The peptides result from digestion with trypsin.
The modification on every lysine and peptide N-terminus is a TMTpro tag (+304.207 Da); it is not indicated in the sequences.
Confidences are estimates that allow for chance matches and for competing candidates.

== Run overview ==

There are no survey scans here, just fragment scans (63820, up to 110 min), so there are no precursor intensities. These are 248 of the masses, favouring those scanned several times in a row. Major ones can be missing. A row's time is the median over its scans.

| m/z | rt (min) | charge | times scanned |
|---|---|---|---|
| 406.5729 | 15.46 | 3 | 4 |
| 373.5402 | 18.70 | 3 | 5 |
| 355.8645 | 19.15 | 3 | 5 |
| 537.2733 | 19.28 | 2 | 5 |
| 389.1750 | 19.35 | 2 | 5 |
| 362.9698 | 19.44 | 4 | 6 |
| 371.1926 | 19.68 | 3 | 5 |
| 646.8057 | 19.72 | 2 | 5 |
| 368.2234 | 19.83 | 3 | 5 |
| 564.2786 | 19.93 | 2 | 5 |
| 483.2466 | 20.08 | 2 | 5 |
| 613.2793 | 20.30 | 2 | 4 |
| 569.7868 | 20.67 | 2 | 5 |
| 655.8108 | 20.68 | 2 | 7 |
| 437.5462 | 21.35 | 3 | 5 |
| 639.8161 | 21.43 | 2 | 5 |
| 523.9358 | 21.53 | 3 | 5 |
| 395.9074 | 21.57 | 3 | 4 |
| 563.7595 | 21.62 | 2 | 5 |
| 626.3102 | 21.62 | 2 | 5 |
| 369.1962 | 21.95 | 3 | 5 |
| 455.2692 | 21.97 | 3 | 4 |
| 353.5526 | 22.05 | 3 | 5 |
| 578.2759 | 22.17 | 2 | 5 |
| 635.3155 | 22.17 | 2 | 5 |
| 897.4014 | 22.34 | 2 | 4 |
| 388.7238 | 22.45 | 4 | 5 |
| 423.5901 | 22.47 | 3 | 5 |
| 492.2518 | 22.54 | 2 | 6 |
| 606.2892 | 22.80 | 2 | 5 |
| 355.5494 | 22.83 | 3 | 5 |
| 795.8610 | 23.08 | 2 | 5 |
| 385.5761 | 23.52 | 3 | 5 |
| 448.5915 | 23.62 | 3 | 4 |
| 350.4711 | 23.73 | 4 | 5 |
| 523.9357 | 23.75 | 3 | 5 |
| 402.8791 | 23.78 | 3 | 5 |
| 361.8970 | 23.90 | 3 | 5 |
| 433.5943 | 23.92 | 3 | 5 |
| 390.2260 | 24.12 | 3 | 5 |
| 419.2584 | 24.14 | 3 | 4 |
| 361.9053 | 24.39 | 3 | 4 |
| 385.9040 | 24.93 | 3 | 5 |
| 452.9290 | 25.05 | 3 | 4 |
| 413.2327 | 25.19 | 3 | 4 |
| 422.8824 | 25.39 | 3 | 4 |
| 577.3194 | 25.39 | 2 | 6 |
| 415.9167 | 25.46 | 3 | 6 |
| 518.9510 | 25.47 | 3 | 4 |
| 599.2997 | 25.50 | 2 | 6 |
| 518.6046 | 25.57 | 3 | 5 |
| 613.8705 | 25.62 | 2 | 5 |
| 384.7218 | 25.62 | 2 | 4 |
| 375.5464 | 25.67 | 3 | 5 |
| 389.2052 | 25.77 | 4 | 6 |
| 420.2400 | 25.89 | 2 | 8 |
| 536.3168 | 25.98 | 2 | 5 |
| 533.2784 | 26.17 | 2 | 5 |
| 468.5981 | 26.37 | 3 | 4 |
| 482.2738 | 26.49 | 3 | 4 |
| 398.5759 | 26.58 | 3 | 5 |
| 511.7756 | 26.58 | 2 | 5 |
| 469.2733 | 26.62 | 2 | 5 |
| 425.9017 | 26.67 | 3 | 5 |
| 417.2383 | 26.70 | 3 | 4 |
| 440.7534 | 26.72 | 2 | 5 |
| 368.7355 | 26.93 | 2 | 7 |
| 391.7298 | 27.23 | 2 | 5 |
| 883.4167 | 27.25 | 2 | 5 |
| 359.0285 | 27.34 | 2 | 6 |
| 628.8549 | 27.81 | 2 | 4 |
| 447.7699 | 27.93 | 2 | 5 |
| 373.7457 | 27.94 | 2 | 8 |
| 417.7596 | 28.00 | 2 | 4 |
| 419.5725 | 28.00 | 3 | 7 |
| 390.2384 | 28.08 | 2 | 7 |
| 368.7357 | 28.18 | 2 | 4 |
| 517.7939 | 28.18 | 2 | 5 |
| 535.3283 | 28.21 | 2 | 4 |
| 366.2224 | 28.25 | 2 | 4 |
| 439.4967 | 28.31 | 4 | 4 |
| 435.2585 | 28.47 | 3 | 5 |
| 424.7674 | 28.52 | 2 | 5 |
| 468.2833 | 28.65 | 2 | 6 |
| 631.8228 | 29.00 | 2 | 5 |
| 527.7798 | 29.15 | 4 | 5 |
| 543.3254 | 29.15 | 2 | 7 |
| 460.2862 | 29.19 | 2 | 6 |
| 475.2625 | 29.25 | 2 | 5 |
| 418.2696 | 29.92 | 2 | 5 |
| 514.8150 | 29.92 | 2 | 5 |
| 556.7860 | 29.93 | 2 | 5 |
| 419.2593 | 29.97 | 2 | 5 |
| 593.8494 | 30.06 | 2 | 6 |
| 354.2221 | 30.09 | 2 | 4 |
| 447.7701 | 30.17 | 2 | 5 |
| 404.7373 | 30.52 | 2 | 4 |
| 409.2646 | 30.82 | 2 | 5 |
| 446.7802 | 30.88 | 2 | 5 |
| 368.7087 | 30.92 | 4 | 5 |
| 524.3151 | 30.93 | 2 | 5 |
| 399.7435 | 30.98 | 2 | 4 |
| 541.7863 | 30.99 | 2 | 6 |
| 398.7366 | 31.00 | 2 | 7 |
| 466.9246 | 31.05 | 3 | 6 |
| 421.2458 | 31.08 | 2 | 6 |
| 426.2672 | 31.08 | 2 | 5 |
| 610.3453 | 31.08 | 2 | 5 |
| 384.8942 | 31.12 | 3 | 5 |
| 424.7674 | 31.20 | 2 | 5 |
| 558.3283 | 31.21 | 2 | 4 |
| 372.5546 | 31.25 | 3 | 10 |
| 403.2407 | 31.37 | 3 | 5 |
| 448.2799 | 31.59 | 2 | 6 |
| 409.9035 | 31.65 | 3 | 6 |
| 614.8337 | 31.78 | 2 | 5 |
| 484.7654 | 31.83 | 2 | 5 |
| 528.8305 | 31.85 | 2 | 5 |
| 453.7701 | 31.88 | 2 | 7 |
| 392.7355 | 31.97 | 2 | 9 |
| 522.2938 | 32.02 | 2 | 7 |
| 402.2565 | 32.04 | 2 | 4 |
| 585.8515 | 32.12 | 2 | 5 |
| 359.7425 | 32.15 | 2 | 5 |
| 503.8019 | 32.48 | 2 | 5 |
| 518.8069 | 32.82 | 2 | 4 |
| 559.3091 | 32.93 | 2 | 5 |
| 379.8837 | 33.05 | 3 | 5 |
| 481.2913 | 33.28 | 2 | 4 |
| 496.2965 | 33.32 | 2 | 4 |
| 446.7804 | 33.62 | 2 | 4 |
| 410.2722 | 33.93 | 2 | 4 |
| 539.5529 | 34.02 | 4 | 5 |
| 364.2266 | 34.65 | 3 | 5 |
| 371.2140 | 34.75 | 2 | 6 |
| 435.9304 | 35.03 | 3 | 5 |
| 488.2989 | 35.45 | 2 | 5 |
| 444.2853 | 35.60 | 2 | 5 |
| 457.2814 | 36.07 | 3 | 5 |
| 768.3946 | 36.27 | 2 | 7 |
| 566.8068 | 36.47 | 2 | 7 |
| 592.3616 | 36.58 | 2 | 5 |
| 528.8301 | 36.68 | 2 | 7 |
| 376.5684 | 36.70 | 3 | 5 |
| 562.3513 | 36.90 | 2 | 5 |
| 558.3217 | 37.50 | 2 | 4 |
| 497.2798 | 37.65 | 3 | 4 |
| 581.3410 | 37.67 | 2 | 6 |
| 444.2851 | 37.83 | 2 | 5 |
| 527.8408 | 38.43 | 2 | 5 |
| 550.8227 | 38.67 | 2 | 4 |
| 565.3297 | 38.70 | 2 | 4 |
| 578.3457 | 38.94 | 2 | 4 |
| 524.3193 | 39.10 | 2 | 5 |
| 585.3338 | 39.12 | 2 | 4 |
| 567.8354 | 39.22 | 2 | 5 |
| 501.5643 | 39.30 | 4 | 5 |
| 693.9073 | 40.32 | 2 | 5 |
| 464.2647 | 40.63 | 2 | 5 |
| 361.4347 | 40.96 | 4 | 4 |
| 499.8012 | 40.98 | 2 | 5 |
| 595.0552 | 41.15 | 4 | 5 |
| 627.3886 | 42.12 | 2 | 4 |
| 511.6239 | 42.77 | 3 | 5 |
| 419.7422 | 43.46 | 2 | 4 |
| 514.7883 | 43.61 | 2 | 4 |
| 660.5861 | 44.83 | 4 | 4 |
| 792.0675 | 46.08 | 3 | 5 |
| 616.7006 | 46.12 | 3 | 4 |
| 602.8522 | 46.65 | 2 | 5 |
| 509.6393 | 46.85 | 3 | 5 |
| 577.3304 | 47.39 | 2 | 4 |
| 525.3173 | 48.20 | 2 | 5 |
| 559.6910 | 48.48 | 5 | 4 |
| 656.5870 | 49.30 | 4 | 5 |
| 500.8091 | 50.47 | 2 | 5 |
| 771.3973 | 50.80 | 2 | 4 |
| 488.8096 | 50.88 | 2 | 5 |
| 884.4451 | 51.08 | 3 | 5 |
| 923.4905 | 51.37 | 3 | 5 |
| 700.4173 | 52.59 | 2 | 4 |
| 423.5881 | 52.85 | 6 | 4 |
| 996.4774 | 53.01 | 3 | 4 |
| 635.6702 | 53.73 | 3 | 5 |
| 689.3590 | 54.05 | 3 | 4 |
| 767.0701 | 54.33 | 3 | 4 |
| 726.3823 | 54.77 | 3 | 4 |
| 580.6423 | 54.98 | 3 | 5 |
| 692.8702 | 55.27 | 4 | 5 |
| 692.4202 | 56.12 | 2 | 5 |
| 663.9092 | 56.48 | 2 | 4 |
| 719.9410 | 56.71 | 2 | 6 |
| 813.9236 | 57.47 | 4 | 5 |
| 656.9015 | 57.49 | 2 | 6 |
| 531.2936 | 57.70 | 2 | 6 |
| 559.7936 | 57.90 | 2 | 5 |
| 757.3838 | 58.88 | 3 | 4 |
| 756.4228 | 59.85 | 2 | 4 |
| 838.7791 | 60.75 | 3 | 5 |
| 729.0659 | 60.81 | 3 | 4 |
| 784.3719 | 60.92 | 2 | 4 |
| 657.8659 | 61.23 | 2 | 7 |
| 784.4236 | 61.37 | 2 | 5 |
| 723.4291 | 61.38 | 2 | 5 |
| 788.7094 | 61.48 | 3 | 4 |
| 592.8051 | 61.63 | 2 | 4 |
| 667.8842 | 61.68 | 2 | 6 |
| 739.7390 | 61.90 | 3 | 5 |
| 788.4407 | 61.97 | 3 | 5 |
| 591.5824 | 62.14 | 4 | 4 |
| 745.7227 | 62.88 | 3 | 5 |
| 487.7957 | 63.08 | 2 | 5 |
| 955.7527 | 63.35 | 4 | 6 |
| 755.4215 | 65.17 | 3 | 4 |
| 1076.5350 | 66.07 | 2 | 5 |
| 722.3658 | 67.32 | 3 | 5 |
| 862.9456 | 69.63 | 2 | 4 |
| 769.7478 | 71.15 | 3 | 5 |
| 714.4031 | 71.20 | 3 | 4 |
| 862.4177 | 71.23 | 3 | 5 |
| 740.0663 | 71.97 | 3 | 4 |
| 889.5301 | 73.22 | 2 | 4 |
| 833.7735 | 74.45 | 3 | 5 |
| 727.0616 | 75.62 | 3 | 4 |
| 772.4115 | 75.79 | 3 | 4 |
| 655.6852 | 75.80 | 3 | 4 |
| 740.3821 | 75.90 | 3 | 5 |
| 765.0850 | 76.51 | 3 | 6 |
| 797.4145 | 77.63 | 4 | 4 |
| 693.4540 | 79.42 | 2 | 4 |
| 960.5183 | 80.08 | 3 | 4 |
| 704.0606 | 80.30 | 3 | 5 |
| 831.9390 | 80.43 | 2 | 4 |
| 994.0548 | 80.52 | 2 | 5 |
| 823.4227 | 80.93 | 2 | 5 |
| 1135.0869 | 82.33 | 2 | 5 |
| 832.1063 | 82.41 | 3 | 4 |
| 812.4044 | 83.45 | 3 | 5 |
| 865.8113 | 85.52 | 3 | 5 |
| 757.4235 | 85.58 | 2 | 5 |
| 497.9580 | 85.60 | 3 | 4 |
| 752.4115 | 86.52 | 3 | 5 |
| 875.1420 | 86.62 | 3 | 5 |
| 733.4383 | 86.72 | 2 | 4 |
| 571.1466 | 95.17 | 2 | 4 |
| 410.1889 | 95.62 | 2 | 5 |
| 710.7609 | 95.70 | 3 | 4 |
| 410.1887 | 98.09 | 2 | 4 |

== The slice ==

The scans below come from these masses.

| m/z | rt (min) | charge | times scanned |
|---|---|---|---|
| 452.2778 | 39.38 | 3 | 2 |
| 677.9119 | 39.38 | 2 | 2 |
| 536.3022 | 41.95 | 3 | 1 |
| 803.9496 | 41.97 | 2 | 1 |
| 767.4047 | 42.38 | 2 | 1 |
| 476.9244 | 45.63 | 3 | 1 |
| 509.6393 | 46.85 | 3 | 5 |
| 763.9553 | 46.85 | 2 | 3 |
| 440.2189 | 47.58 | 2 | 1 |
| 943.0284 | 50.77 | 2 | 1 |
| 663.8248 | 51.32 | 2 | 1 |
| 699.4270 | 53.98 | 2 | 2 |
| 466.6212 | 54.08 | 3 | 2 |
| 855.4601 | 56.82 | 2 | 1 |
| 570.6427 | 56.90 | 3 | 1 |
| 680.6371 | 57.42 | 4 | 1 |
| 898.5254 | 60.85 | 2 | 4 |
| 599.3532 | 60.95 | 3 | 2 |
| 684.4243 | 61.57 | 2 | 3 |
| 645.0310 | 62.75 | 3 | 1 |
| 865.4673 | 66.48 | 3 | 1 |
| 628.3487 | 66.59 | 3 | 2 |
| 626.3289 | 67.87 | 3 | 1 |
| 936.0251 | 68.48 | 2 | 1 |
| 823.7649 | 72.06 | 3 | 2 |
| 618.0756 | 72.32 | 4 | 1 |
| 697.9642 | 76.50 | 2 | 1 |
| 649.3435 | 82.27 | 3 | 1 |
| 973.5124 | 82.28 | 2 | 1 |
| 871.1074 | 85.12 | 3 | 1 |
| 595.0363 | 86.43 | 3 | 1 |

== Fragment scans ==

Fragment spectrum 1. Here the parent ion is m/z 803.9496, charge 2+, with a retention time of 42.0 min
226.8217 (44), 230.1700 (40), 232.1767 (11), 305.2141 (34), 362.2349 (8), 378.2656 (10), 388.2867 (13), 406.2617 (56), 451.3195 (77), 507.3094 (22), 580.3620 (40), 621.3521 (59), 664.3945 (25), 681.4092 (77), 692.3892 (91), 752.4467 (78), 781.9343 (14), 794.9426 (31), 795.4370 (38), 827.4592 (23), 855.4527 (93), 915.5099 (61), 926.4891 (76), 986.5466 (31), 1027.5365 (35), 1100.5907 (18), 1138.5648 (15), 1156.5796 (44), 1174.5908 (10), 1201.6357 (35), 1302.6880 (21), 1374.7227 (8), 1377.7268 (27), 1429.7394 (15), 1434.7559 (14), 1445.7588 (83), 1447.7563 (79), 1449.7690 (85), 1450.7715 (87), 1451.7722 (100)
Best hit: TTNAYATEK
Match probability: 99%
Runners-up: nothing close
Peaks accounted for: 855.4527 = b(5), 692.3892 = b(4), 752.4467 = y(4), 681.4092 = y(3), 451.3195 = y(1), 926.4891 = b(6), 915.5099 = y(5), 621.3521 = b(3), 406.2617 = b(1), 1156.5796 = b(8), 580.3620 = y(2), 795.4370 = prec-NH3 2+, 1027.5365 = b(7), 1201.6357 = y(8), 305.2141 = intact tag, 986.5466 = y(6), 794.9426 = prec-H2O 2+, 664.3945 = a(4), 827.4592 = a(5), 507.3094 = b(2), 1100.5907 = y(7), 1138.5648 = b(8)-H2O, 378.2656 = a(1)

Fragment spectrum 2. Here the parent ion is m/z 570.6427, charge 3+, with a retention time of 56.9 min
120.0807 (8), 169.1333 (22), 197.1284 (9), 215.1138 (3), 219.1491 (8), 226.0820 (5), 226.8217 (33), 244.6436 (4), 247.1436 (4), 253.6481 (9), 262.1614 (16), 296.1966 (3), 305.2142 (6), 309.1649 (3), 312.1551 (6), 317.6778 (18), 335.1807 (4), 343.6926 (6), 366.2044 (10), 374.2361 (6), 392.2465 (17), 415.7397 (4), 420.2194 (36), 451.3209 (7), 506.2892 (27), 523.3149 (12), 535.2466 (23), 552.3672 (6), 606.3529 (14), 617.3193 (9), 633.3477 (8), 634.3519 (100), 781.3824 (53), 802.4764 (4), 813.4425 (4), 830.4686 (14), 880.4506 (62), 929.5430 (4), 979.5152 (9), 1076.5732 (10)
Best hit: SNQPVVFVDSTGR
Match probability: 99%
Runners-up: nothing close
Peaks accounted for: 634.3519 = b(3), 880.4506 = y(8), 781.3824 = y(7), 420.2194 = y(4), 506.2892 = b(2), 535.2466 = y(5), 169.1333 = internal PV-CO, 392.2465 = b(1), 830.4686 = b(5), 606.3529 = a(3), 1076.5732 = y(10), 197.1284 = internal PV, 979.5152 = y(9), 617.3193 = b(3)-NH3, 120.0807 = imm(F), 219.1491 = internal VF-CO, 305.2142 = intact tag, 247.1436 = internal VF, 802.4764 = a(5), 813.4425 = b(5)-NH3, 929.5430 = b(6), 215.1138 = y(2)-NH3, 296.1966 = internal PVV

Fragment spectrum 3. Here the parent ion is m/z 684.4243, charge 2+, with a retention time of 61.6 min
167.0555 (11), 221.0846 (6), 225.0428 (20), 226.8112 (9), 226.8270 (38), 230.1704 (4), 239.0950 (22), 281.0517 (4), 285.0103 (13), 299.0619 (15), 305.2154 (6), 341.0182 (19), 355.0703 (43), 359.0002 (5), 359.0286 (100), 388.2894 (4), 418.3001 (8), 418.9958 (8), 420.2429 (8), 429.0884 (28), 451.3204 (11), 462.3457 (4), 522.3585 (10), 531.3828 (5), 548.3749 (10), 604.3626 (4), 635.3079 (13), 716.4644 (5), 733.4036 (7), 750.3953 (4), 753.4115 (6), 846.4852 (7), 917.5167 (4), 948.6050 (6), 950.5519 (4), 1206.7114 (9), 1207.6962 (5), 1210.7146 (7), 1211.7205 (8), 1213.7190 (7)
Best hit: DIAELAK
Match probability: 75%
Runners-up: another sequence or form 25%
Peaks accounted for: 451.3204 = y(1), 522.3585 = y(2), 420.2429 = b(1), 733.4036 = b(4), 846.4852 = b(5), 305.2154 = intact tag, 948.6050 = y(6), 604.3626 = b(3), 917.5167 = b(6)

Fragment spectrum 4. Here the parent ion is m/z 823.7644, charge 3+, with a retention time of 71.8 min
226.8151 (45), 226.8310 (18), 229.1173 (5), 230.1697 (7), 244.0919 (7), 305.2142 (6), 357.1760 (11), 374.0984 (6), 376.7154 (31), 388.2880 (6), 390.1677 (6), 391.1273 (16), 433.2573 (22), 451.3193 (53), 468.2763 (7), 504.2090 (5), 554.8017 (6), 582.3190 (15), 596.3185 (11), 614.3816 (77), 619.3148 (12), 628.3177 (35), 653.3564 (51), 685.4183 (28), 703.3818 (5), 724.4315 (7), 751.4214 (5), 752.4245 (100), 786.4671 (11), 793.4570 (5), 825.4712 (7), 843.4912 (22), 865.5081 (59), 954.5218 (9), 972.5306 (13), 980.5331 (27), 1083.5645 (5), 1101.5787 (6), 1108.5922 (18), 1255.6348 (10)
Best hit: YNAVIDQM(ox)LEEGTAYK
Match probability: 99%
Runners-up: nothing close
Peaks accounted for: 752.4245 = b(4), 614.3816 = y(2), 865.5081 = b(5), 451.3193 = y(1), 653.3564 = b(3), 685.4183 = y(3), 980.5331 = b(6), 843.4912 = y(5), 1108.5922 = b(7), 391.1273 = internal DQM(ox), 582.3190 = b(2), 972.5306 = y(6), 357.1760 = internal IDQ, 786.4671 = y(4), 1255.6348 = b(8), 954.5218 = y(6)-H2O, 468.2763 = b(1), 244.0919 = internal DQ, 825.4712 = y(5)-H2O, 724.4315 = a(4), 305.2142 = intact tag, 1101.5787 = y(7), 390.1677 = internal M(ox)LE, 229.1173 = internal ID, 504.2090 = internal IDQM(ox), 1083.5645 = y(7)-H2O

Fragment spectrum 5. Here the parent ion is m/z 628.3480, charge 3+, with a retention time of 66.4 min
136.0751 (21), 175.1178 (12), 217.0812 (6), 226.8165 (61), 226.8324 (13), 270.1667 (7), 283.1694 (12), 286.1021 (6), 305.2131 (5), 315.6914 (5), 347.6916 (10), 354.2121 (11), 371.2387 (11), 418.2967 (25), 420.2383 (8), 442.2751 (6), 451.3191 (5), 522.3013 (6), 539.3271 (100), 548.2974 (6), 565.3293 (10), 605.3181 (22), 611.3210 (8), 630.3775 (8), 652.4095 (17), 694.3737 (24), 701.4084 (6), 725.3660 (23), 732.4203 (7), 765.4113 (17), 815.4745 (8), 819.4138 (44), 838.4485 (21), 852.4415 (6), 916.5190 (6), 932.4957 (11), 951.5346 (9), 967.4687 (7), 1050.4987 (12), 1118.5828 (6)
Best hit: DQGVDIILNAHVER
Match probability: 99%
Runners-up: nothing close
Peaks accounted for: 819.4138 = b(5), 725.3660 = y(6), 605.3181 = b(3), 838.4485 = y(7), 175.1178 = y(1), 932.4957 = b(6), 951.5346 = y(8), 611.3210 = y(5), 420.2383 = b(1), 548.2974 = b(2), 305.2131 = intact tag

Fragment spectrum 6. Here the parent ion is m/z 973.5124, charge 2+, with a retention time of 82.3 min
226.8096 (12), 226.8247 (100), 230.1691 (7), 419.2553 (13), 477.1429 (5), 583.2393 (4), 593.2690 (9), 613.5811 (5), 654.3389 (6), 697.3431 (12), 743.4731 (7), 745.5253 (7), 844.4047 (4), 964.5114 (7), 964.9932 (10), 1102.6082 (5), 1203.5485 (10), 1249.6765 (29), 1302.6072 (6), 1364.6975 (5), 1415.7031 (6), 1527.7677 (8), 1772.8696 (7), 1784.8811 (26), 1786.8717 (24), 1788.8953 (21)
Best hit: NYDFETEVLVASVR
Match probability: 99%
Runners-up: nothing close
Peaks accounted for: 1249.6765 = y(11), 419.2553 = b(1), 697.3431 = b(3), 1203.5485 = b(7), 964.9932 = prec-NH3 2+, 1527.7677 = y(13), 743.4731 = y(7), 964.5114 = prec-H2O 2+, 1302.6072 = b(8), 1415.7031 = b(9), 1102.6082 = y(10), 1364.6975 = y(12), 844.4047 = b(4)

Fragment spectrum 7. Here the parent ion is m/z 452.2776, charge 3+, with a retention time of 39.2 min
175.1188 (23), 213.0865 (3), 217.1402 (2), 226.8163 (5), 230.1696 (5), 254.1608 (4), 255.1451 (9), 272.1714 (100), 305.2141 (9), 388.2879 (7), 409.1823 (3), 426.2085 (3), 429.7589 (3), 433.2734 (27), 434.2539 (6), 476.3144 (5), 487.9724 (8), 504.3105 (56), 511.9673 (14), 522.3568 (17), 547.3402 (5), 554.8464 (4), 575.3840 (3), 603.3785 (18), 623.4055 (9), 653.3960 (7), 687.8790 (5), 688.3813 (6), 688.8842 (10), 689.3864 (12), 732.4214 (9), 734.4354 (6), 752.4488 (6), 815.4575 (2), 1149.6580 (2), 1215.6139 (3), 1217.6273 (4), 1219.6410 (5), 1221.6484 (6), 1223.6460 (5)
Best hit: QAVETAK
Match probability: 99%
Runners-up: nothing close
Peaks accounted for: 504.3105 = b(2), 433.2734 = b(1), 603.3785 = b(3), 522.3568 = y(2), 623.4055 = y(3), 732.4214 = b(4), 305.2141 = intact tag, 752.4488 = y(4), 734.4354 = y(4)-H2O, 476.3144 = a(2), 575.3840 = a(3), 815.4575 = b(5)-H2O

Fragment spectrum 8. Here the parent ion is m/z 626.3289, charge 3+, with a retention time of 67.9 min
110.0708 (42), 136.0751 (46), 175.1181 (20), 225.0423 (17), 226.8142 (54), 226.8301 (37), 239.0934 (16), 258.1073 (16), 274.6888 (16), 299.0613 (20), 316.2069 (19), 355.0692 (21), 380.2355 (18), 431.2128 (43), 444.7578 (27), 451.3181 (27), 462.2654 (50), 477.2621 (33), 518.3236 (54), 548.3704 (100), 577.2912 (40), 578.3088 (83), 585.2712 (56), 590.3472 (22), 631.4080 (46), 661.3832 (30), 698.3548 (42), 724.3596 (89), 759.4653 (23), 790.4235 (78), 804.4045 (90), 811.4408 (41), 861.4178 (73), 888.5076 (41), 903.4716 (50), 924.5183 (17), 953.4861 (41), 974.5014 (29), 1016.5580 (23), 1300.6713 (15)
Best hit: GDTPEVLHFDISSR
Match probability: 99%
Runners-up: nothing close
Peaks accounted for: 804.4045 = b(5), 724.3596 = y(6), 578.3088 = b(3), 861.4178 = y(7), 462.2654 = y(4), 903.4716 = b(6), 431.2128 = y(7) 2+, 110.0708 = imm(H), 577.2912 = y(5), 477.2621 = b(2), 974.5014 = y(8), 1016.5580 = b(7), 175.1181 = y(1), 1300.6713 = b(9)

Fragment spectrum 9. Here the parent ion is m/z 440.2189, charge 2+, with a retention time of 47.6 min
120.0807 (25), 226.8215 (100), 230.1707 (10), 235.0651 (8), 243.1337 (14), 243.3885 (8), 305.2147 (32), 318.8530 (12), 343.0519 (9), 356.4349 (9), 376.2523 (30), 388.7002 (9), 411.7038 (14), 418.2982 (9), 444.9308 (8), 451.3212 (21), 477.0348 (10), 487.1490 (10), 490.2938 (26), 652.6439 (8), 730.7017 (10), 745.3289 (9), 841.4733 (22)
Best hit: no peptide assigned

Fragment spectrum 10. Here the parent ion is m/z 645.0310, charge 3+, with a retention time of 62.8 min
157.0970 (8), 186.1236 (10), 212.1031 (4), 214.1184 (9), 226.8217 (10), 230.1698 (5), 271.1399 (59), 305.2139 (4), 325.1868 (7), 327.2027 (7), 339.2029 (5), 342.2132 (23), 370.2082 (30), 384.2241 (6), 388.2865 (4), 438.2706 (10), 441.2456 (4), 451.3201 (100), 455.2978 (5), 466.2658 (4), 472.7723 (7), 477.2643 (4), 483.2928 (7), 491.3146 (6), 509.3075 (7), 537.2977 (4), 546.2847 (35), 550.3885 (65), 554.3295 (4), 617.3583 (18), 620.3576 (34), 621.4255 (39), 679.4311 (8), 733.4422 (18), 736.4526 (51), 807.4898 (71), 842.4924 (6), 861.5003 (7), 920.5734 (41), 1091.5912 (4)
Best hit: SVELQTEYEVK
Match probability: 99%
Runners-up: nothing close
Peaks accounted for: 451.3201 = y(1), 550.3885 = y(2), 620.3576 = b(3), 733.4422 = b(4), 679.4311 = y(3), 861.5003 = b(5), 491.3146 = b(2), 842.4924 = y(4), 305.2139 = intact tag, 477.2643 = y(5)-H2O 2+, 1091.5912 = b(7)

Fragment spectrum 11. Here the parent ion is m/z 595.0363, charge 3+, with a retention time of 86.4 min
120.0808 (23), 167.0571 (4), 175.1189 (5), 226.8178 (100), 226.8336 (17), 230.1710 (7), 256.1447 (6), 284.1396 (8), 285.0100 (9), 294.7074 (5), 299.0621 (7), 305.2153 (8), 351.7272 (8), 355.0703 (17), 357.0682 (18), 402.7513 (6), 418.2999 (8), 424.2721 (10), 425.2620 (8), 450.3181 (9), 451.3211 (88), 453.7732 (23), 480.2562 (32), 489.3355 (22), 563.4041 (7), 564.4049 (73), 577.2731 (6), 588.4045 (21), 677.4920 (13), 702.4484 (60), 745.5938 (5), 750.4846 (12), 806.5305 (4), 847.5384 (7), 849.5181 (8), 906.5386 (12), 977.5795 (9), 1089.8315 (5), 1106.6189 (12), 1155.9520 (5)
Best hit: LAVNFGAEILK
Match probability: 99%
Runners-up: nothing close
Peaks accounted for: 451.3211 = y(1), 564.4049 = y(2), 702.4484 = b(4), 120.0808 = imm(F), 489.3355 = b(2), 588.4045 = b(3), 677.4920 = y(3), 1106.6189 = b(8), 906.5386 = b(6), 977.5795 = b(7), 418.2999 = b(1), 305.2153 = intact tag, 849.5181 = b(5), 806.5305 = y(4)

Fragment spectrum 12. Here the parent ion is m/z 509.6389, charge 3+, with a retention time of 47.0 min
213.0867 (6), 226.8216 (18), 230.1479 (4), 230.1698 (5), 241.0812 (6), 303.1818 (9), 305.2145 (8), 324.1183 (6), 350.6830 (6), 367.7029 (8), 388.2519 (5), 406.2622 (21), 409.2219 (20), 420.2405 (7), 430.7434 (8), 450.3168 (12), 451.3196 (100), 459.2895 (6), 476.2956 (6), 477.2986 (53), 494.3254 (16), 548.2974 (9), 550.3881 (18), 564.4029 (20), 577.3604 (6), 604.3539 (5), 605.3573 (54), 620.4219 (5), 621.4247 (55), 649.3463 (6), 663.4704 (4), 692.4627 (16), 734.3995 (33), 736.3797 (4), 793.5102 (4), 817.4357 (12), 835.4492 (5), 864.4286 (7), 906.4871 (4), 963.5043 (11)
Best hit: TAQETAGLK
Match probability: 99%
Runners-up: nothing close
Peaks accounted for: 451.3196 = y(1), 621.4247 = y(3), 605.3573 = b(3), 477.2986 = b(2), 734.3995 = b(4), 406.2622 = b(1), 564.4029 = y(2), 692.4627 = y(4), 817.4357 = b(5)-H2O, 963.5043 = b(7), 305.2145 = intact tag, 459.2895 = b(2)-H2O, 577.3604 = a(3), 835.4492 = b(5), 388.2519 = y(5)-H2O 2+, 906.4871 = b(6), 793.5102 = y(5)

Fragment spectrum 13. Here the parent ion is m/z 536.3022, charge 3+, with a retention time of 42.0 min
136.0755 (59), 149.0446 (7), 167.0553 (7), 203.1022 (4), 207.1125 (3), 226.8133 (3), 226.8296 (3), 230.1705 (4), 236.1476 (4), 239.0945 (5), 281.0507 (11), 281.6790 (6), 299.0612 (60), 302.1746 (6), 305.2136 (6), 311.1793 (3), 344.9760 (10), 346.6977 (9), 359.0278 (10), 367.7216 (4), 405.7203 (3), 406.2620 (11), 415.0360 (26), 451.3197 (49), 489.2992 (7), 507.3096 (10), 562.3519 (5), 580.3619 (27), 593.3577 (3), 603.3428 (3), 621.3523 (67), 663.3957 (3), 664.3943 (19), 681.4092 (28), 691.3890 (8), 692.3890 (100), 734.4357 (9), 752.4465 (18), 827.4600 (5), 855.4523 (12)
Same neutral mass as scan 1, at another charge and at about the same time. Recurring here: scan 1's b(2), b(3), b(4), b(5), y(1), y(2), y(3) and y(4).
Best hit: TTNAYATEK
Match probability: 99%
Runners-up: nothing close
Peaks accounted for: 692.3890 = b(4), 621.3523 = b(3), 136.0755 = imm(Y), 451.3197 = y(1), 681.4092 = y(3), 580.3619 = y(2), 664.3943 = a(4), 752.4465 = y(4), 855.4523 = b(5), 406.2620 = b(1), 507.3096 = b(2), 734.4357 = y(4)-H2O, 489.2992 = b(2)-H2O, 305.2136 = intact tag, 281.6790 = y(2)-H2O 2+, 562.3519 = y(2)-H2O, 827.4600 = a(5), 367.7216 = y(4)-H2O 2+, 593.3577 = a(3), 603.3428 = b(3)-H2O, 663.3957 = y(3)-H2O

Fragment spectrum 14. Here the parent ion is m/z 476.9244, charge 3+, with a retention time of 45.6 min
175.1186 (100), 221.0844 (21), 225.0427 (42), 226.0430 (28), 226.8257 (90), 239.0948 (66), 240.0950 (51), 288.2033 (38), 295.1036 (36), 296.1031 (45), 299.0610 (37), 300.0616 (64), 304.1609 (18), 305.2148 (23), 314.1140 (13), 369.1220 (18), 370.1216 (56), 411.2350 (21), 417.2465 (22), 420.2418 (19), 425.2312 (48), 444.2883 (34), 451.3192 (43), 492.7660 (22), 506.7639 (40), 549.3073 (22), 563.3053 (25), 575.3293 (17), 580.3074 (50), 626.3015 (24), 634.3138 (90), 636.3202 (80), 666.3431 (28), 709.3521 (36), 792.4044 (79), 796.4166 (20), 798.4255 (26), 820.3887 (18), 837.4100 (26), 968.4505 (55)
Best hit: RMQEYLER
Match probability: 99%
Runners-up: nothing close
Peaks accounted for: 175.1186 = y(1), 968.4505 = y(7), 580.3074 = y(4), 425.2312 = b(4) 2+, 506.7639 = b(5) 2+, 709.3521 = y(5), 837.4100 = y(6), 563.3053 = b(6) 2+, 305.2148 = intact tag, 417.2465 = y(3), 304.1609 = y(2), 820.3887 = y(6)-NH3, 575.3293 = b(2)-NH3

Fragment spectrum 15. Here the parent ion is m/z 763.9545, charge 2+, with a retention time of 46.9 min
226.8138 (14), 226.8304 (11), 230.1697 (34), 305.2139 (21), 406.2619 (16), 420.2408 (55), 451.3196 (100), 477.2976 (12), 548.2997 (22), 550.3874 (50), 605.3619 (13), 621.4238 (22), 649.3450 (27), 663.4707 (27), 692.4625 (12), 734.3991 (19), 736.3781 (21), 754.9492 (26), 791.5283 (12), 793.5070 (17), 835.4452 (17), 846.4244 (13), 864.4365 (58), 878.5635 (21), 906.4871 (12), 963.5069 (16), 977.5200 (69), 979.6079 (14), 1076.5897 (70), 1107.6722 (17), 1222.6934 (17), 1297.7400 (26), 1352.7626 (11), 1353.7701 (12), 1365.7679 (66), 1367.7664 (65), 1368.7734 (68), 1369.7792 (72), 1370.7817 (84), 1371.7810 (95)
The same neutral mass as scan 12, at another charge and at about the same time. Recurring here: that scan's b(4), b(5), b(6), b(7), y(1), y(3), y(4) and y(5).
Best hit: TAQETAGLK
Match probability: 99%
Runners-up: nothing close
Peaks accounted for: 451.3196 = y(1), 1076.5897 = b(8), 754.9492 = prec-H2O 2+, 621.4238 = y(3), 305.2139 = intact tag, 734.3991 = b(4), 835.4452 = b(5), 793.5070 = y(5), 963.5069 = b(7), 406.2619 = b(1), 605.3619 = b(3), 692.4625 = y(4), 906.4871 = b(6), 477.2976 = b(2)
Probable second peptide in the scan: DQTSQIVK/2 at m/z 763.96, with 548.2997 = b(2), 550.3874 = y(2), 649.3450 = b(3), 663.4707 = y(3), 736.3781 = b(4), 791.5283 = y(4), 864.4365 = b(5), 878.5635 = y(5), 977.5200 = b(6), 979.6079 = y(6), 1107.6722 = y(7)

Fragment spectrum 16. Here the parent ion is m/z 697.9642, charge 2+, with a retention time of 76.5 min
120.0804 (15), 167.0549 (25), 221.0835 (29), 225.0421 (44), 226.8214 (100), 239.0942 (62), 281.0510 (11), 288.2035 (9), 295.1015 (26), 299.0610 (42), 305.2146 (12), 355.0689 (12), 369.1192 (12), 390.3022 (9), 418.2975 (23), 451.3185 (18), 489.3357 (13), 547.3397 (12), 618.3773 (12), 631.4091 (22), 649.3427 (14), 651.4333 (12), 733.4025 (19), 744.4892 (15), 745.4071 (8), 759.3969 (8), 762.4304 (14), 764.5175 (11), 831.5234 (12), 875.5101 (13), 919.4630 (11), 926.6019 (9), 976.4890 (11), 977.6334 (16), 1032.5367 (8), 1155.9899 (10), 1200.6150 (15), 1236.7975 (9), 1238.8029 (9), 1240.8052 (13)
Best hit: IAAALSIK
Match probability: 99%
Runners-up: nothing close
Peaks accounted for: 418.2975 = b(1), 631.4091 = b(4), 451.3185 = y(1), 977.6334 = y(7), 744.4892 = b(5), 489.3357 = b(2), 305.2146 = intact tag, 651.4333 = y(3), 831.5234 = b(6), 764.5175 = y(4), 926.6019 = b(7)-H2O, 390.3022 = a(1)

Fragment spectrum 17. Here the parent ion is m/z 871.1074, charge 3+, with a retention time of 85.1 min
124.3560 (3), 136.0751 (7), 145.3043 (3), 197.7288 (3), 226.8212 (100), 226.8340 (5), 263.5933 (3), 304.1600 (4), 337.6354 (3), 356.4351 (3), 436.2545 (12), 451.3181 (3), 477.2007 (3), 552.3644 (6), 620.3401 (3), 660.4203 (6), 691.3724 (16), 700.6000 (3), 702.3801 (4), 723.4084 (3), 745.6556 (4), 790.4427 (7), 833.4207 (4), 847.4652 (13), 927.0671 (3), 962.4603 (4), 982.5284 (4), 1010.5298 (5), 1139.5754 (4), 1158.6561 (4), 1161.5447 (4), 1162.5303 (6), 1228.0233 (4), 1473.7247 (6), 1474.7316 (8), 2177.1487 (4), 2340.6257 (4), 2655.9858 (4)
Best hit: MPSAVGYQPTLAEEMGVLQ(deam)ER
Match probability: 95%
Runners-up: nothing close
Peaks accounted for: 691.3724 = b(4), 847.4652 = b(6), 436.2545 = b(1), 1474.7316 = y(13) isotope, 136.0751 = imm(Y), 790.4427 = b(5), 1473.7247 = y(13), 1162.5303 = y(10), 1010.5298 = b(7), 962.4603 = y(8), 982.5284 = a(7), 304.1600 = y(2), 702.3801 = y(6), 833.4207 = y(7), 620.3401 = b(3)

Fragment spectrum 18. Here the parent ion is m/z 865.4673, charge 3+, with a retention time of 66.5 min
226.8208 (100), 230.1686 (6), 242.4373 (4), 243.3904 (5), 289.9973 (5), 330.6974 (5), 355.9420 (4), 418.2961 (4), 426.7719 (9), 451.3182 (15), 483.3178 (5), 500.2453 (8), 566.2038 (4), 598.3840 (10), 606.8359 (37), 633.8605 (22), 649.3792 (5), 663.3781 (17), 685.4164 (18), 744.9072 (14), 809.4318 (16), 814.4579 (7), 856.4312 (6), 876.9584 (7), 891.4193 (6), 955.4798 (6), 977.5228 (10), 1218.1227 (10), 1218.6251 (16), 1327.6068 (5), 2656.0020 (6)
Best hit: KN(deam)GSTDIYEYESFK
Match probability: 98%
Runners-up: nothing close
Peaks accounted for: 606.8359 = b(6) 2+, 685.4164 = y(3), 663.3781 = b(7) 2+, 809.4318 = b(9) 2+, 451.3182 = y(1), 744.9072 = b(8) 2+, 598.3840 = y(2), 977.5228 = y(5), 426.7719 = b(2) 2+, 814.4579 = y(4), 955.4798 = b(11) 2+

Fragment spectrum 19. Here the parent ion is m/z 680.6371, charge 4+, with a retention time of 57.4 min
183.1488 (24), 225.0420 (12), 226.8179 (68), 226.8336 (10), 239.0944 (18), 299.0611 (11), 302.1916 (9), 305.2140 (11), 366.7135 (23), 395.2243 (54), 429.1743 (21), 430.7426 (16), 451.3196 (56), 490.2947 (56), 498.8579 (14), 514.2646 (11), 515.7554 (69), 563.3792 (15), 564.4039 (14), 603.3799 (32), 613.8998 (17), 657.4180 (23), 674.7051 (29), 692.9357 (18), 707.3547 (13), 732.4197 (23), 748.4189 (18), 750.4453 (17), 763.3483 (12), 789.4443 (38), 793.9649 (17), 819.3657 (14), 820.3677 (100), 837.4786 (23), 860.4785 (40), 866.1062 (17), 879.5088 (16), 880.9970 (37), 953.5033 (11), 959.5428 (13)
Best hit: GQIEGAVSSSDASTEKLK
Match probability: 99%
Runners-up: nothing close
Peaks accounted for: 490.2947 = b(2), 451.3196 = y(1), 860.4785 = b(6), 789.4443 = b(5), 880.9970 = y(11) 2+, 603.3799 = b(3), 657.4180 = y(6) 2+, 837.4786 = y(10) 2+, 732.4197 = b(4), 692.9357 = y(7) 2+, 613.8998 = y(5) 2+, 750.4453 = y(8) 2+, 793.9649 = y(9) 2+, 563.3792 = y(4) 2+, 564.4039 = y(2), 498.8579 = y(3) 2+, 959.5428 = b(7), 305.2140 = intact tag

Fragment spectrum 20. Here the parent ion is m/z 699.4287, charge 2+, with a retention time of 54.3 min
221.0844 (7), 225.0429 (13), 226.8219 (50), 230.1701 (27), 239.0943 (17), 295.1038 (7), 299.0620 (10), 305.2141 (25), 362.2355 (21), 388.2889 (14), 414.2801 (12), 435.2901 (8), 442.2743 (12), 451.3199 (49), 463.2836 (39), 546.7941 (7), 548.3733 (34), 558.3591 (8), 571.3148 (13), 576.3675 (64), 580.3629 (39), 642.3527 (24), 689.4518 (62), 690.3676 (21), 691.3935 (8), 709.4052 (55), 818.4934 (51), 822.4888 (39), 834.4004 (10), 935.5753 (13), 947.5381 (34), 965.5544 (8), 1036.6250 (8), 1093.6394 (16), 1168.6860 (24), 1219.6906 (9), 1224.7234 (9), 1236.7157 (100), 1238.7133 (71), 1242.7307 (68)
Best hit: GTIIEEK
Match probability: 99%
Runners-up: nothing close
Peaks accounted for: 576.3675 = b(3), 689.4518 = b(4), 709.4052 = y(3), 818.4934 = b(5), 451.3199 = y(1), 580.3629 = y(2), 463.2836 = b(2), 822.4888 = y(4), 548.3733 = a(3), 947.5381 = b(6), 305.2141 = intact tag, 362.2355 = b(1), 935.5753 = y(5), 691.3935 = y(3)-H2O, 435.2901 = a(2), 1036.6250 = y(6), 558.3591 = b(3)-H2O

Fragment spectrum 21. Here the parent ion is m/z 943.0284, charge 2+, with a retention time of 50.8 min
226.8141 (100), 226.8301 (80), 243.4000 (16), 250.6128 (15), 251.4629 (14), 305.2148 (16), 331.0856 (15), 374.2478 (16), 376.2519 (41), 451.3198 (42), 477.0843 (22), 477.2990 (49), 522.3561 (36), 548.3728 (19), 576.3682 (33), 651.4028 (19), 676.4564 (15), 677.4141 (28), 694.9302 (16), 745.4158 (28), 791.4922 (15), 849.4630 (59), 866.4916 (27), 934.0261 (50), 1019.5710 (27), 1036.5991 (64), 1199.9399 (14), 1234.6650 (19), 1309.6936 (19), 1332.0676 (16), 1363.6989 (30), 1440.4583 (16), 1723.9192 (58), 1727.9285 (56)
Best hit: ATVTGDGLSQEAK
Match probability: 99%
Runners-up: nothing close
Peaks accounted for: 1036.5991 = y(7), 849.4630 = b(6), 934.0261 = prec-H2O 2+, 477.2990 = b(2), 451.3198 = y(1), 376.2519 = b(1), 522.3561 = y(2), 576.3682 = b(3), 1363.6989 = b(11), 677.4141 = b(4), 1019.5710 = b(8), 866.4916 = y(5), 1309.6936 = y(10), 548.3728 = a(3), 1234.6650 = b(10), 651.4028 = y(3), 305.2148 = intact tag

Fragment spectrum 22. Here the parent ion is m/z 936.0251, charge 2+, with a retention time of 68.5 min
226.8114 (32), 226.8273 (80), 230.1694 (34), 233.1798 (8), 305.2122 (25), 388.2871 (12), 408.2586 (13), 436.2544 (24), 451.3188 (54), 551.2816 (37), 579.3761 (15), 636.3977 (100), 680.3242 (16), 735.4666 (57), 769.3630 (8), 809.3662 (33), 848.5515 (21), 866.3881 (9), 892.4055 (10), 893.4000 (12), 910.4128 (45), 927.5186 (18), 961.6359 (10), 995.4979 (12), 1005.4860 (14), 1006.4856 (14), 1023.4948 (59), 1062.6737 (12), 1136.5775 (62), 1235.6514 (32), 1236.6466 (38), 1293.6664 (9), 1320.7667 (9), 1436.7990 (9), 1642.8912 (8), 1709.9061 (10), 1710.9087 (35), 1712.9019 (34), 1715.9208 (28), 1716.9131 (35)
Best hit: MDEETLIVGQK
Match probability: 99%
Runners-up: nothing close
Peaks accounted for: 636.3977 = y(3), 1136.5775 = b(7), 1023.4948 = b(6), 735.4666 = y(4), 451.3188 = y(1), 910.4128 = b(5), 1236.6466 = b(8) isotope, 551.2816 = b(2), 809.3662 = b(4), 1235.6514 = b(8), 305.2122 = intact tag, 436.2544 = b(1), 848.5515 = y(5), 927.5186 = prec-NH3 2+, 680.3242 = b(3), 579.3761 = y(2), 1006.4856 = b(6)-H2O isotope, 1005.4860 = b(6)-H2O, 408.2586 = a(1), 995.4979 = a(6), 1062.6737 = y(7), 961.6359 = y(6), 892.4055 = b(5)-H2O, 1320.7667 = y(9)

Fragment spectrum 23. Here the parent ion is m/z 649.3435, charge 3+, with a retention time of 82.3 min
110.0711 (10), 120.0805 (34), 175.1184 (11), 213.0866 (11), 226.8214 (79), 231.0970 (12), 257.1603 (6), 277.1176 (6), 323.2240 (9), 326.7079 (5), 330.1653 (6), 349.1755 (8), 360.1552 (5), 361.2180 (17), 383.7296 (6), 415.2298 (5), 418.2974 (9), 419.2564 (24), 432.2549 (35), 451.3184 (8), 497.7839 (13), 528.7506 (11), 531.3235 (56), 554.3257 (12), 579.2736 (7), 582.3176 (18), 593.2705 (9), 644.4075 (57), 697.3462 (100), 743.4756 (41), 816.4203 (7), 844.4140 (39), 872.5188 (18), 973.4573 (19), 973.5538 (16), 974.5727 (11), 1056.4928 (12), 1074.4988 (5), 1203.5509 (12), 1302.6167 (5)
Same neutral mass as scan 6, at another charge and at about the same time. Recurring here: scan 6's b(1), b(3), b(4), b(7), b(8) and y(7).
Best hit: NYDFETEVLVASVR
Match probability: 99%
Runners-up: nothing close
Peaks accounted for: 697.3462 = b(3), 644.4075 = y(6), 531.3235 = y(5), 743.4756 = y(7), 844.4140 = b(4), 432.2549 = y(4), 120.0805 = imm(F), 419.2564 = b(1), 973.4573 = b(5), 582.3176 = b(2), 872.5188 = y(8), 361.2180 = y(3), 231.0970 = internal ET, 554.3257 = a(2), 1203.5509 = b(7), 1056.4928 = b(6)-H2O, 175.1184 = y(1), 213.0866 = internal ET-H2O, 816.4203 = a(4), 277.1176 = internal FE, 330.1653 = internal TEV, 257.1603 = y(2)-NH3, 1074.4988 = b(6), 415.2298 = y(4)-NH3, 1302.6167 = b(8)

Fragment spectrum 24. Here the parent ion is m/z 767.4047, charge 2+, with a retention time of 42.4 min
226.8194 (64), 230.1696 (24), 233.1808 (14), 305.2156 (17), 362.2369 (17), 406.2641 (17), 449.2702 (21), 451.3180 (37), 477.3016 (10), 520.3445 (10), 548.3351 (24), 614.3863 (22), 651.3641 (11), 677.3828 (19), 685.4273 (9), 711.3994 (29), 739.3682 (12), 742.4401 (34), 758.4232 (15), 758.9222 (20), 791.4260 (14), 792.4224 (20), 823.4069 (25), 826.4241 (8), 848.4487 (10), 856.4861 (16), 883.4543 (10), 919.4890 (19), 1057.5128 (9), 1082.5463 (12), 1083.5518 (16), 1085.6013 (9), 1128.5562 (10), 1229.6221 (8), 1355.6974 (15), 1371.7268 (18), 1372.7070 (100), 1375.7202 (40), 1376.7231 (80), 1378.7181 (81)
Best hit: no confident match
Seems to contain ions of: GSVENGAYK/2 at m/z 766.93, with 449.2702 = b(2), 451.3180 = y(1), 548.3351 = b(3), 614.3863 = y(2), 677.3828 = b(4), 742.4401 = y(4), 791.4260 = b(5), 848.4487 = b(6), 856.4861 = y(5), 1082.5463 = b(8)

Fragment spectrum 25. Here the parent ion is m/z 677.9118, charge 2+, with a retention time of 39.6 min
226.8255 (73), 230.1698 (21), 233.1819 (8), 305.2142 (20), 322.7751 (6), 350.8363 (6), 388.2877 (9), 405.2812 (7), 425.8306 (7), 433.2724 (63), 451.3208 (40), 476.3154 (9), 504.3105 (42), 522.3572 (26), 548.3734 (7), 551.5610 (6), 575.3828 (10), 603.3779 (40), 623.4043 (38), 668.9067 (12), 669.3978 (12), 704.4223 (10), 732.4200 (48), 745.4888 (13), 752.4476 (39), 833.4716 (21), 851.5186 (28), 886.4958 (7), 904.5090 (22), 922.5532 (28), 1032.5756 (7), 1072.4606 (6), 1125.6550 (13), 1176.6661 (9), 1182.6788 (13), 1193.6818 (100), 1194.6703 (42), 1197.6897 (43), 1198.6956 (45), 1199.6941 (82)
Same neutral mass as scan 7, in a different charge state and at about the same time. The peaks in common include that scan's b(1), b(2), b(3), b(4), y(2), y(3) and y(4).
Best hit: QAVETAK
Match probability: 99%
Runners-up: nothing close
Peaks accounted for: 433.2724 = b(1), 732.4200 = b(4), 504.3105 = b(2), 451.3208 = y(1), 603.3779 = b(3), 752.4476 = y(4), 623.4043 = y(3), 851.5186 = y(5), 922.5532 = y(6), 522.3572 = y(2), 904.5090 = b(6), 833.4716 = b(5), 305.2142 = intact tag, 668.9067 = prec-H2O 2+, 669.3978 = prec-NH3 2+, 575.3828 = a(3), 704.4223 = a(4), 476.3154 = a(2), 886.4958 = b(6)-H2O, 405.2812 = a(1)

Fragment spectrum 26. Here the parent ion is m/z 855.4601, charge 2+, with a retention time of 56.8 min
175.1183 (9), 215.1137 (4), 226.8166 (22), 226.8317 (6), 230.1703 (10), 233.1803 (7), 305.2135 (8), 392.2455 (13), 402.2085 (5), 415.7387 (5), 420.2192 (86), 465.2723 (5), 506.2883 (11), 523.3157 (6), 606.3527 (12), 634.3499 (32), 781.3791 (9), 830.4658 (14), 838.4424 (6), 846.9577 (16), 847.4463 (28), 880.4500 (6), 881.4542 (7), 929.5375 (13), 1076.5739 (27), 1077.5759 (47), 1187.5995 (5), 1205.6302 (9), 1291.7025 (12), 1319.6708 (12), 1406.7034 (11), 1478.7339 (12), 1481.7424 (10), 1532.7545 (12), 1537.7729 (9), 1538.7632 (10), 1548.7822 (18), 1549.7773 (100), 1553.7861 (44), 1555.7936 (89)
Same neutral mass as scan 2, at another charge and at about the same time. The peaks in common include scan 2's b(2), b(3), b(5), b(6), y(4), y(7), y(8) and y(10).
Best hit: SNQPVVFVDSTGR
Match probability: 99%
Runners-up: nothing close
Peaks accounted for: 420.2192 = y(4), 634.3499 = b(3), 1076.5739 = y(10), 830.4658 = b(5), 929.5375 = b(6), 392.2455 = b(1), 606.3527 = a(3), 506.2883 = b(2), 781.3791 = y(7), 175.1183 = y(1), 305.2135 = intact tag, 880.4500 = y(8), 1187.5995 = y(11)-NH3, 402.2085 = y(4)-H2O, 215.1137 = y(2)-NH3

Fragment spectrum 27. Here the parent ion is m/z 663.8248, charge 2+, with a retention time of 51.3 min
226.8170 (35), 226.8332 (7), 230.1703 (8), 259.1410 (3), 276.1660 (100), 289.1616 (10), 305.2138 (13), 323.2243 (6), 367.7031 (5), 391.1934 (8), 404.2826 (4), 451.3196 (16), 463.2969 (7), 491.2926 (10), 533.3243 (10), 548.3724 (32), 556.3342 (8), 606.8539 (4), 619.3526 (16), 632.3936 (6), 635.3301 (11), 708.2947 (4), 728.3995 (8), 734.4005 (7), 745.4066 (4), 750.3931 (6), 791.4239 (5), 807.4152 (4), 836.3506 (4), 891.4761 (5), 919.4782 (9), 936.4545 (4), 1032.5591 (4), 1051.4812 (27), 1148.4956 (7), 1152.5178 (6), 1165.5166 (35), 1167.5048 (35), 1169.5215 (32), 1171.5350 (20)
Best hit: WQMGEDTR
Match probability: 99%
Runners-up: nothing close
Peaks accounted for: 276.1660 = y(2), 1051.4812 = b(6), 619.3526 = b(2), 305.2138 = intact tag, 491.2926 = b(1), 391.1934 = y(3), 463.2969 = a(1), 750.3931 = b(3), 1152.5178 = b(7), 936.4545 = b(5), 807.4152 = b(4), 836.3506 = y(7), 708.2947 = y(6), 259.1410 = y(2)-NH3

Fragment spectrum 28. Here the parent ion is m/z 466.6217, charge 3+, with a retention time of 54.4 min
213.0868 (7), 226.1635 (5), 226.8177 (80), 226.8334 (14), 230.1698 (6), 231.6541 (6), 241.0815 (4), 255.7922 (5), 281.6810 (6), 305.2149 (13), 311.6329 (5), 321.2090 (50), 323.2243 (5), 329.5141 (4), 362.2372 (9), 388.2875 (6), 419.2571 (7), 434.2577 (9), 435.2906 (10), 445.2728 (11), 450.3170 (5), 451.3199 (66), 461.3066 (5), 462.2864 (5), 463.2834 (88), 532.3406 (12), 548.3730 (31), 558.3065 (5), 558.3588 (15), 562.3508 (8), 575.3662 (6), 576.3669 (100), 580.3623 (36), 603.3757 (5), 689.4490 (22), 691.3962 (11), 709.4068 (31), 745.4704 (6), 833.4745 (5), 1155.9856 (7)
The same neutral mass as scan 20, at another charge and at about the same time. The peaks in common include that scan's b(1), b(2), b(3), b(4), y(1), y(2) and y(3).
Best hit: GTIIEEK
Match probability: 98%
Runners-up: nothing close
Peaks accounted for: 576.3669 = b(3), 463.2834 = b(2), 451.3199 = y(1), 580.3623 = y(2), 709.4068 = y(3), 548.3730 = a(3), 689.4490 = b(4), 558.3588 = b(3)-H2O, 305.2149 = intact tag, 445.2728 = b(2)-H2O, 691.3962 = y(3)-H2O, 435.2906 = a(2), 362.2372 = b(1), 562.3508 = y(2)-H2O, 281.6810 = y(2)-H2O 2+, 226.1635 = y(1) 2+

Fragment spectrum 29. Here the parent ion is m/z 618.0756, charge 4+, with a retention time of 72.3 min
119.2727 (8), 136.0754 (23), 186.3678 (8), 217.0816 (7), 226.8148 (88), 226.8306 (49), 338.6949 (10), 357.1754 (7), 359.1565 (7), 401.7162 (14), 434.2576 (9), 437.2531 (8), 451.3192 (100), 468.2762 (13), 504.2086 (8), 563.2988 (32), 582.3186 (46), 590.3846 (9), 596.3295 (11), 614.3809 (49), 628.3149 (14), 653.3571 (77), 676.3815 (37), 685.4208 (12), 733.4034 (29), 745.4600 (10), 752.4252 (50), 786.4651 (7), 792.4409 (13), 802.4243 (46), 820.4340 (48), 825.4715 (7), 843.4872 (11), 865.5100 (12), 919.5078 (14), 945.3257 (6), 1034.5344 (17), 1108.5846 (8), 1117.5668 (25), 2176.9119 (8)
The same neutral mass as scan 4, in a different charge state. The peaks in common include scan 4's b(4), b(5), b(7), y(1), y(2), y(3), y(4) and y(5).
Best hit: YNAVIDQM(ox)LEEGTAYK
Match probability: 99%
Runners-up: nothing close
Peaks accounted for: 451.3192 = y(1), 653.3571 = b(3), 752.4252 = b(4), 614.3809 = y(2), 582.3186 = b(2), 136.0754 = imm(Y), 468.2762 = b(1), 685.4208 = y(3), 865.5100 = b(5), 843.4872 = y(5), 504.2086 = internal IDQM(ox), 1108.5846 = b(7), 359.1565 = internal EGTA, 825.4715 = y(5)-H2O, 357.1754 = internal IDQ, 786.4651 = y(4)

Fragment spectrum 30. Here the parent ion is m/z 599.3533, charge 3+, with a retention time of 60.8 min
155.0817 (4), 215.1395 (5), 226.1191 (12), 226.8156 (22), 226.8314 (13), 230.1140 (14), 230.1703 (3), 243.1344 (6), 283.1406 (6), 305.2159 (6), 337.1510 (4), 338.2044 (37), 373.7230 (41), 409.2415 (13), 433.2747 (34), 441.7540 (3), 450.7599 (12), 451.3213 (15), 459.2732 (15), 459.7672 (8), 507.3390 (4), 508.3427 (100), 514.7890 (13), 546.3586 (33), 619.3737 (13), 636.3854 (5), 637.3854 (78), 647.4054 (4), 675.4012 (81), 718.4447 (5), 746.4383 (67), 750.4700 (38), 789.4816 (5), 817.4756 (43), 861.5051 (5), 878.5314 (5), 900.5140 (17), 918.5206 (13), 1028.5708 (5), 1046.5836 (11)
Best hit: QLEAATQLEGK
Match probability: 99%
Runners-up: nothing close
Peaks accounted for: 508.3427 = y(2), 675.4012 = b(3), 637.3854 = y(3), 746.4383 = b(4), 817.4756 = b(5), 750.4700 = y(4), 433.2747 = b(1), 546.3586 = b(2), 900.5140 = b(6)-H2O, 451.3213 = y(1), 230.1140 = internal TQ, 918.5206 = b(6), 619.3737 = y(3)-H2O, 1046.5836 = b(7), 243.1344 = internal LE, 305.2159 = intact tag, 215.1395 = internal LE-CO, 878.5314 = y(5), 1028.5708 = b(7)-H2O, 789.4816 = a(5), 718.4447 = a(4), 861.5051 = y(5)-NH3, 647.4054 = a(3)

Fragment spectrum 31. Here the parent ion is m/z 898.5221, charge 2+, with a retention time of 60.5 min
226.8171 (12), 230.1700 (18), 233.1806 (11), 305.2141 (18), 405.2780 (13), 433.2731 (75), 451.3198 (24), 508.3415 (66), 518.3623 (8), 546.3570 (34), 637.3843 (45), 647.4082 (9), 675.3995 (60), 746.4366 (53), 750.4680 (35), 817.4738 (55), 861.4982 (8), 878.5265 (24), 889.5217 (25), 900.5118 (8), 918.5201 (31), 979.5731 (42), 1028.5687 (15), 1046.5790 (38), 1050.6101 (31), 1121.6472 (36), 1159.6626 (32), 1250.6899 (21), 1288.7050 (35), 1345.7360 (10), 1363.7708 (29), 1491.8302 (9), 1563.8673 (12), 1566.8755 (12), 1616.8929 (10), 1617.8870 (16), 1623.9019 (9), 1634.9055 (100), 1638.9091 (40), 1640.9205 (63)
Same neutral mass as scan 30, in a different charge state and at about the same time. Shared peaks include that scan's b(5), b(6), b(7), y(1), y(2), y(3), y(4) and y(5).
Best hit: QLEAATQLEGK
Match probability: 99%
Runners-up: nothing close
Peaks accounted for: 433.2731 = b(1), 508.3415 = y(2), 675.3995 = b(3), 817.4738 = b(5), 746.4366 = b(4), 637.3843 = y(3), 979.5731 = y(6), 1046.5790 = b(7), 1121.6472 = y(8), 1288.7050 = b(9), 750.4680 = y(4), 546.3570 = b(2), 1159.6626 = b(8), 1050.6101 = y(7), 918.5201 = b(6), 1363.7708 = y(10), 889.5217 = prec-H2O 2+, 878.5265 = y(5), 451.3198 = y(1), 1250.6899 = y(9), 305.2141 = intact tag, 1028.5687 = b(7)-H2O, 405.2780 = a(1), 1345.7360 = b(10), 647.4082 = a(3), 518.3623 = a(2), 861.4982 = y(5)-NH3, 900.5118 = b(6)-H2O

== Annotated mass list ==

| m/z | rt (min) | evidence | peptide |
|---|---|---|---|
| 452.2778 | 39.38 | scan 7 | QAVETAK |
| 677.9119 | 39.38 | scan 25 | QAVETAK |
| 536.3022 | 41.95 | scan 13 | TTNAYATEK |
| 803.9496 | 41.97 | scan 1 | TTNAYATEK |
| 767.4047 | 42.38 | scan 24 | unknown |
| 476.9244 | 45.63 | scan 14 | RMQEYLER |
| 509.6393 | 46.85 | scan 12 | TAQETAGLK |
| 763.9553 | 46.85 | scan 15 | TAQETAGLK |
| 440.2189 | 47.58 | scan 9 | unknown |
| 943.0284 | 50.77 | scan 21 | ATVTGDGLSQEAK |
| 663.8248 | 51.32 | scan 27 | WQMGEDTR |
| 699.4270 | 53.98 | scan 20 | GTIIEEK |
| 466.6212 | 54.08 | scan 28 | GTIIEEK |
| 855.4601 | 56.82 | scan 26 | SNQPVVFVDSTGR |
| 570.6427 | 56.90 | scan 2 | SNQPVVFVDSTGR |
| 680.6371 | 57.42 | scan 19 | GQIEGAVSSSDASTEKLK |
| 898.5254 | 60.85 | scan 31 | QLEAATQLEGK |
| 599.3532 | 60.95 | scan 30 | QLEAATQLEGK |
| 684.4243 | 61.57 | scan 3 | DIAELAK (uncertain) |
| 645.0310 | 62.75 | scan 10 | SVELQTEYEVK |
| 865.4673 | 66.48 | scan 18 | KN(deam)GSTDIYEYESFK |
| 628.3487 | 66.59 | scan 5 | DQGVDIILNAHVER |
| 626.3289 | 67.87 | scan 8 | GDTPEVLHFDISSR |
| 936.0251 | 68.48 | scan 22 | MDEETLIVGQK |
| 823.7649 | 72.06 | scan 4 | YNAVIDQM(ox)LEEGTAYK |
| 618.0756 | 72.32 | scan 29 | YNAVIDQM(ox)LEEGTAYK |
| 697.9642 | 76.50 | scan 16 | IAAALSIK |
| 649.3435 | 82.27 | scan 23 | NYDFETEVLVASVR |
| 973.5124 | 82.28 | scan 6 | NYDFETEVLVASVR |
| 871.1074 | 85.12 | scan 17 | MPSAVGYQPTLAEEMGVLQ(deam)ER |
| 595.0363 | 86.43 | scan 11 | LAVNFGAEILK |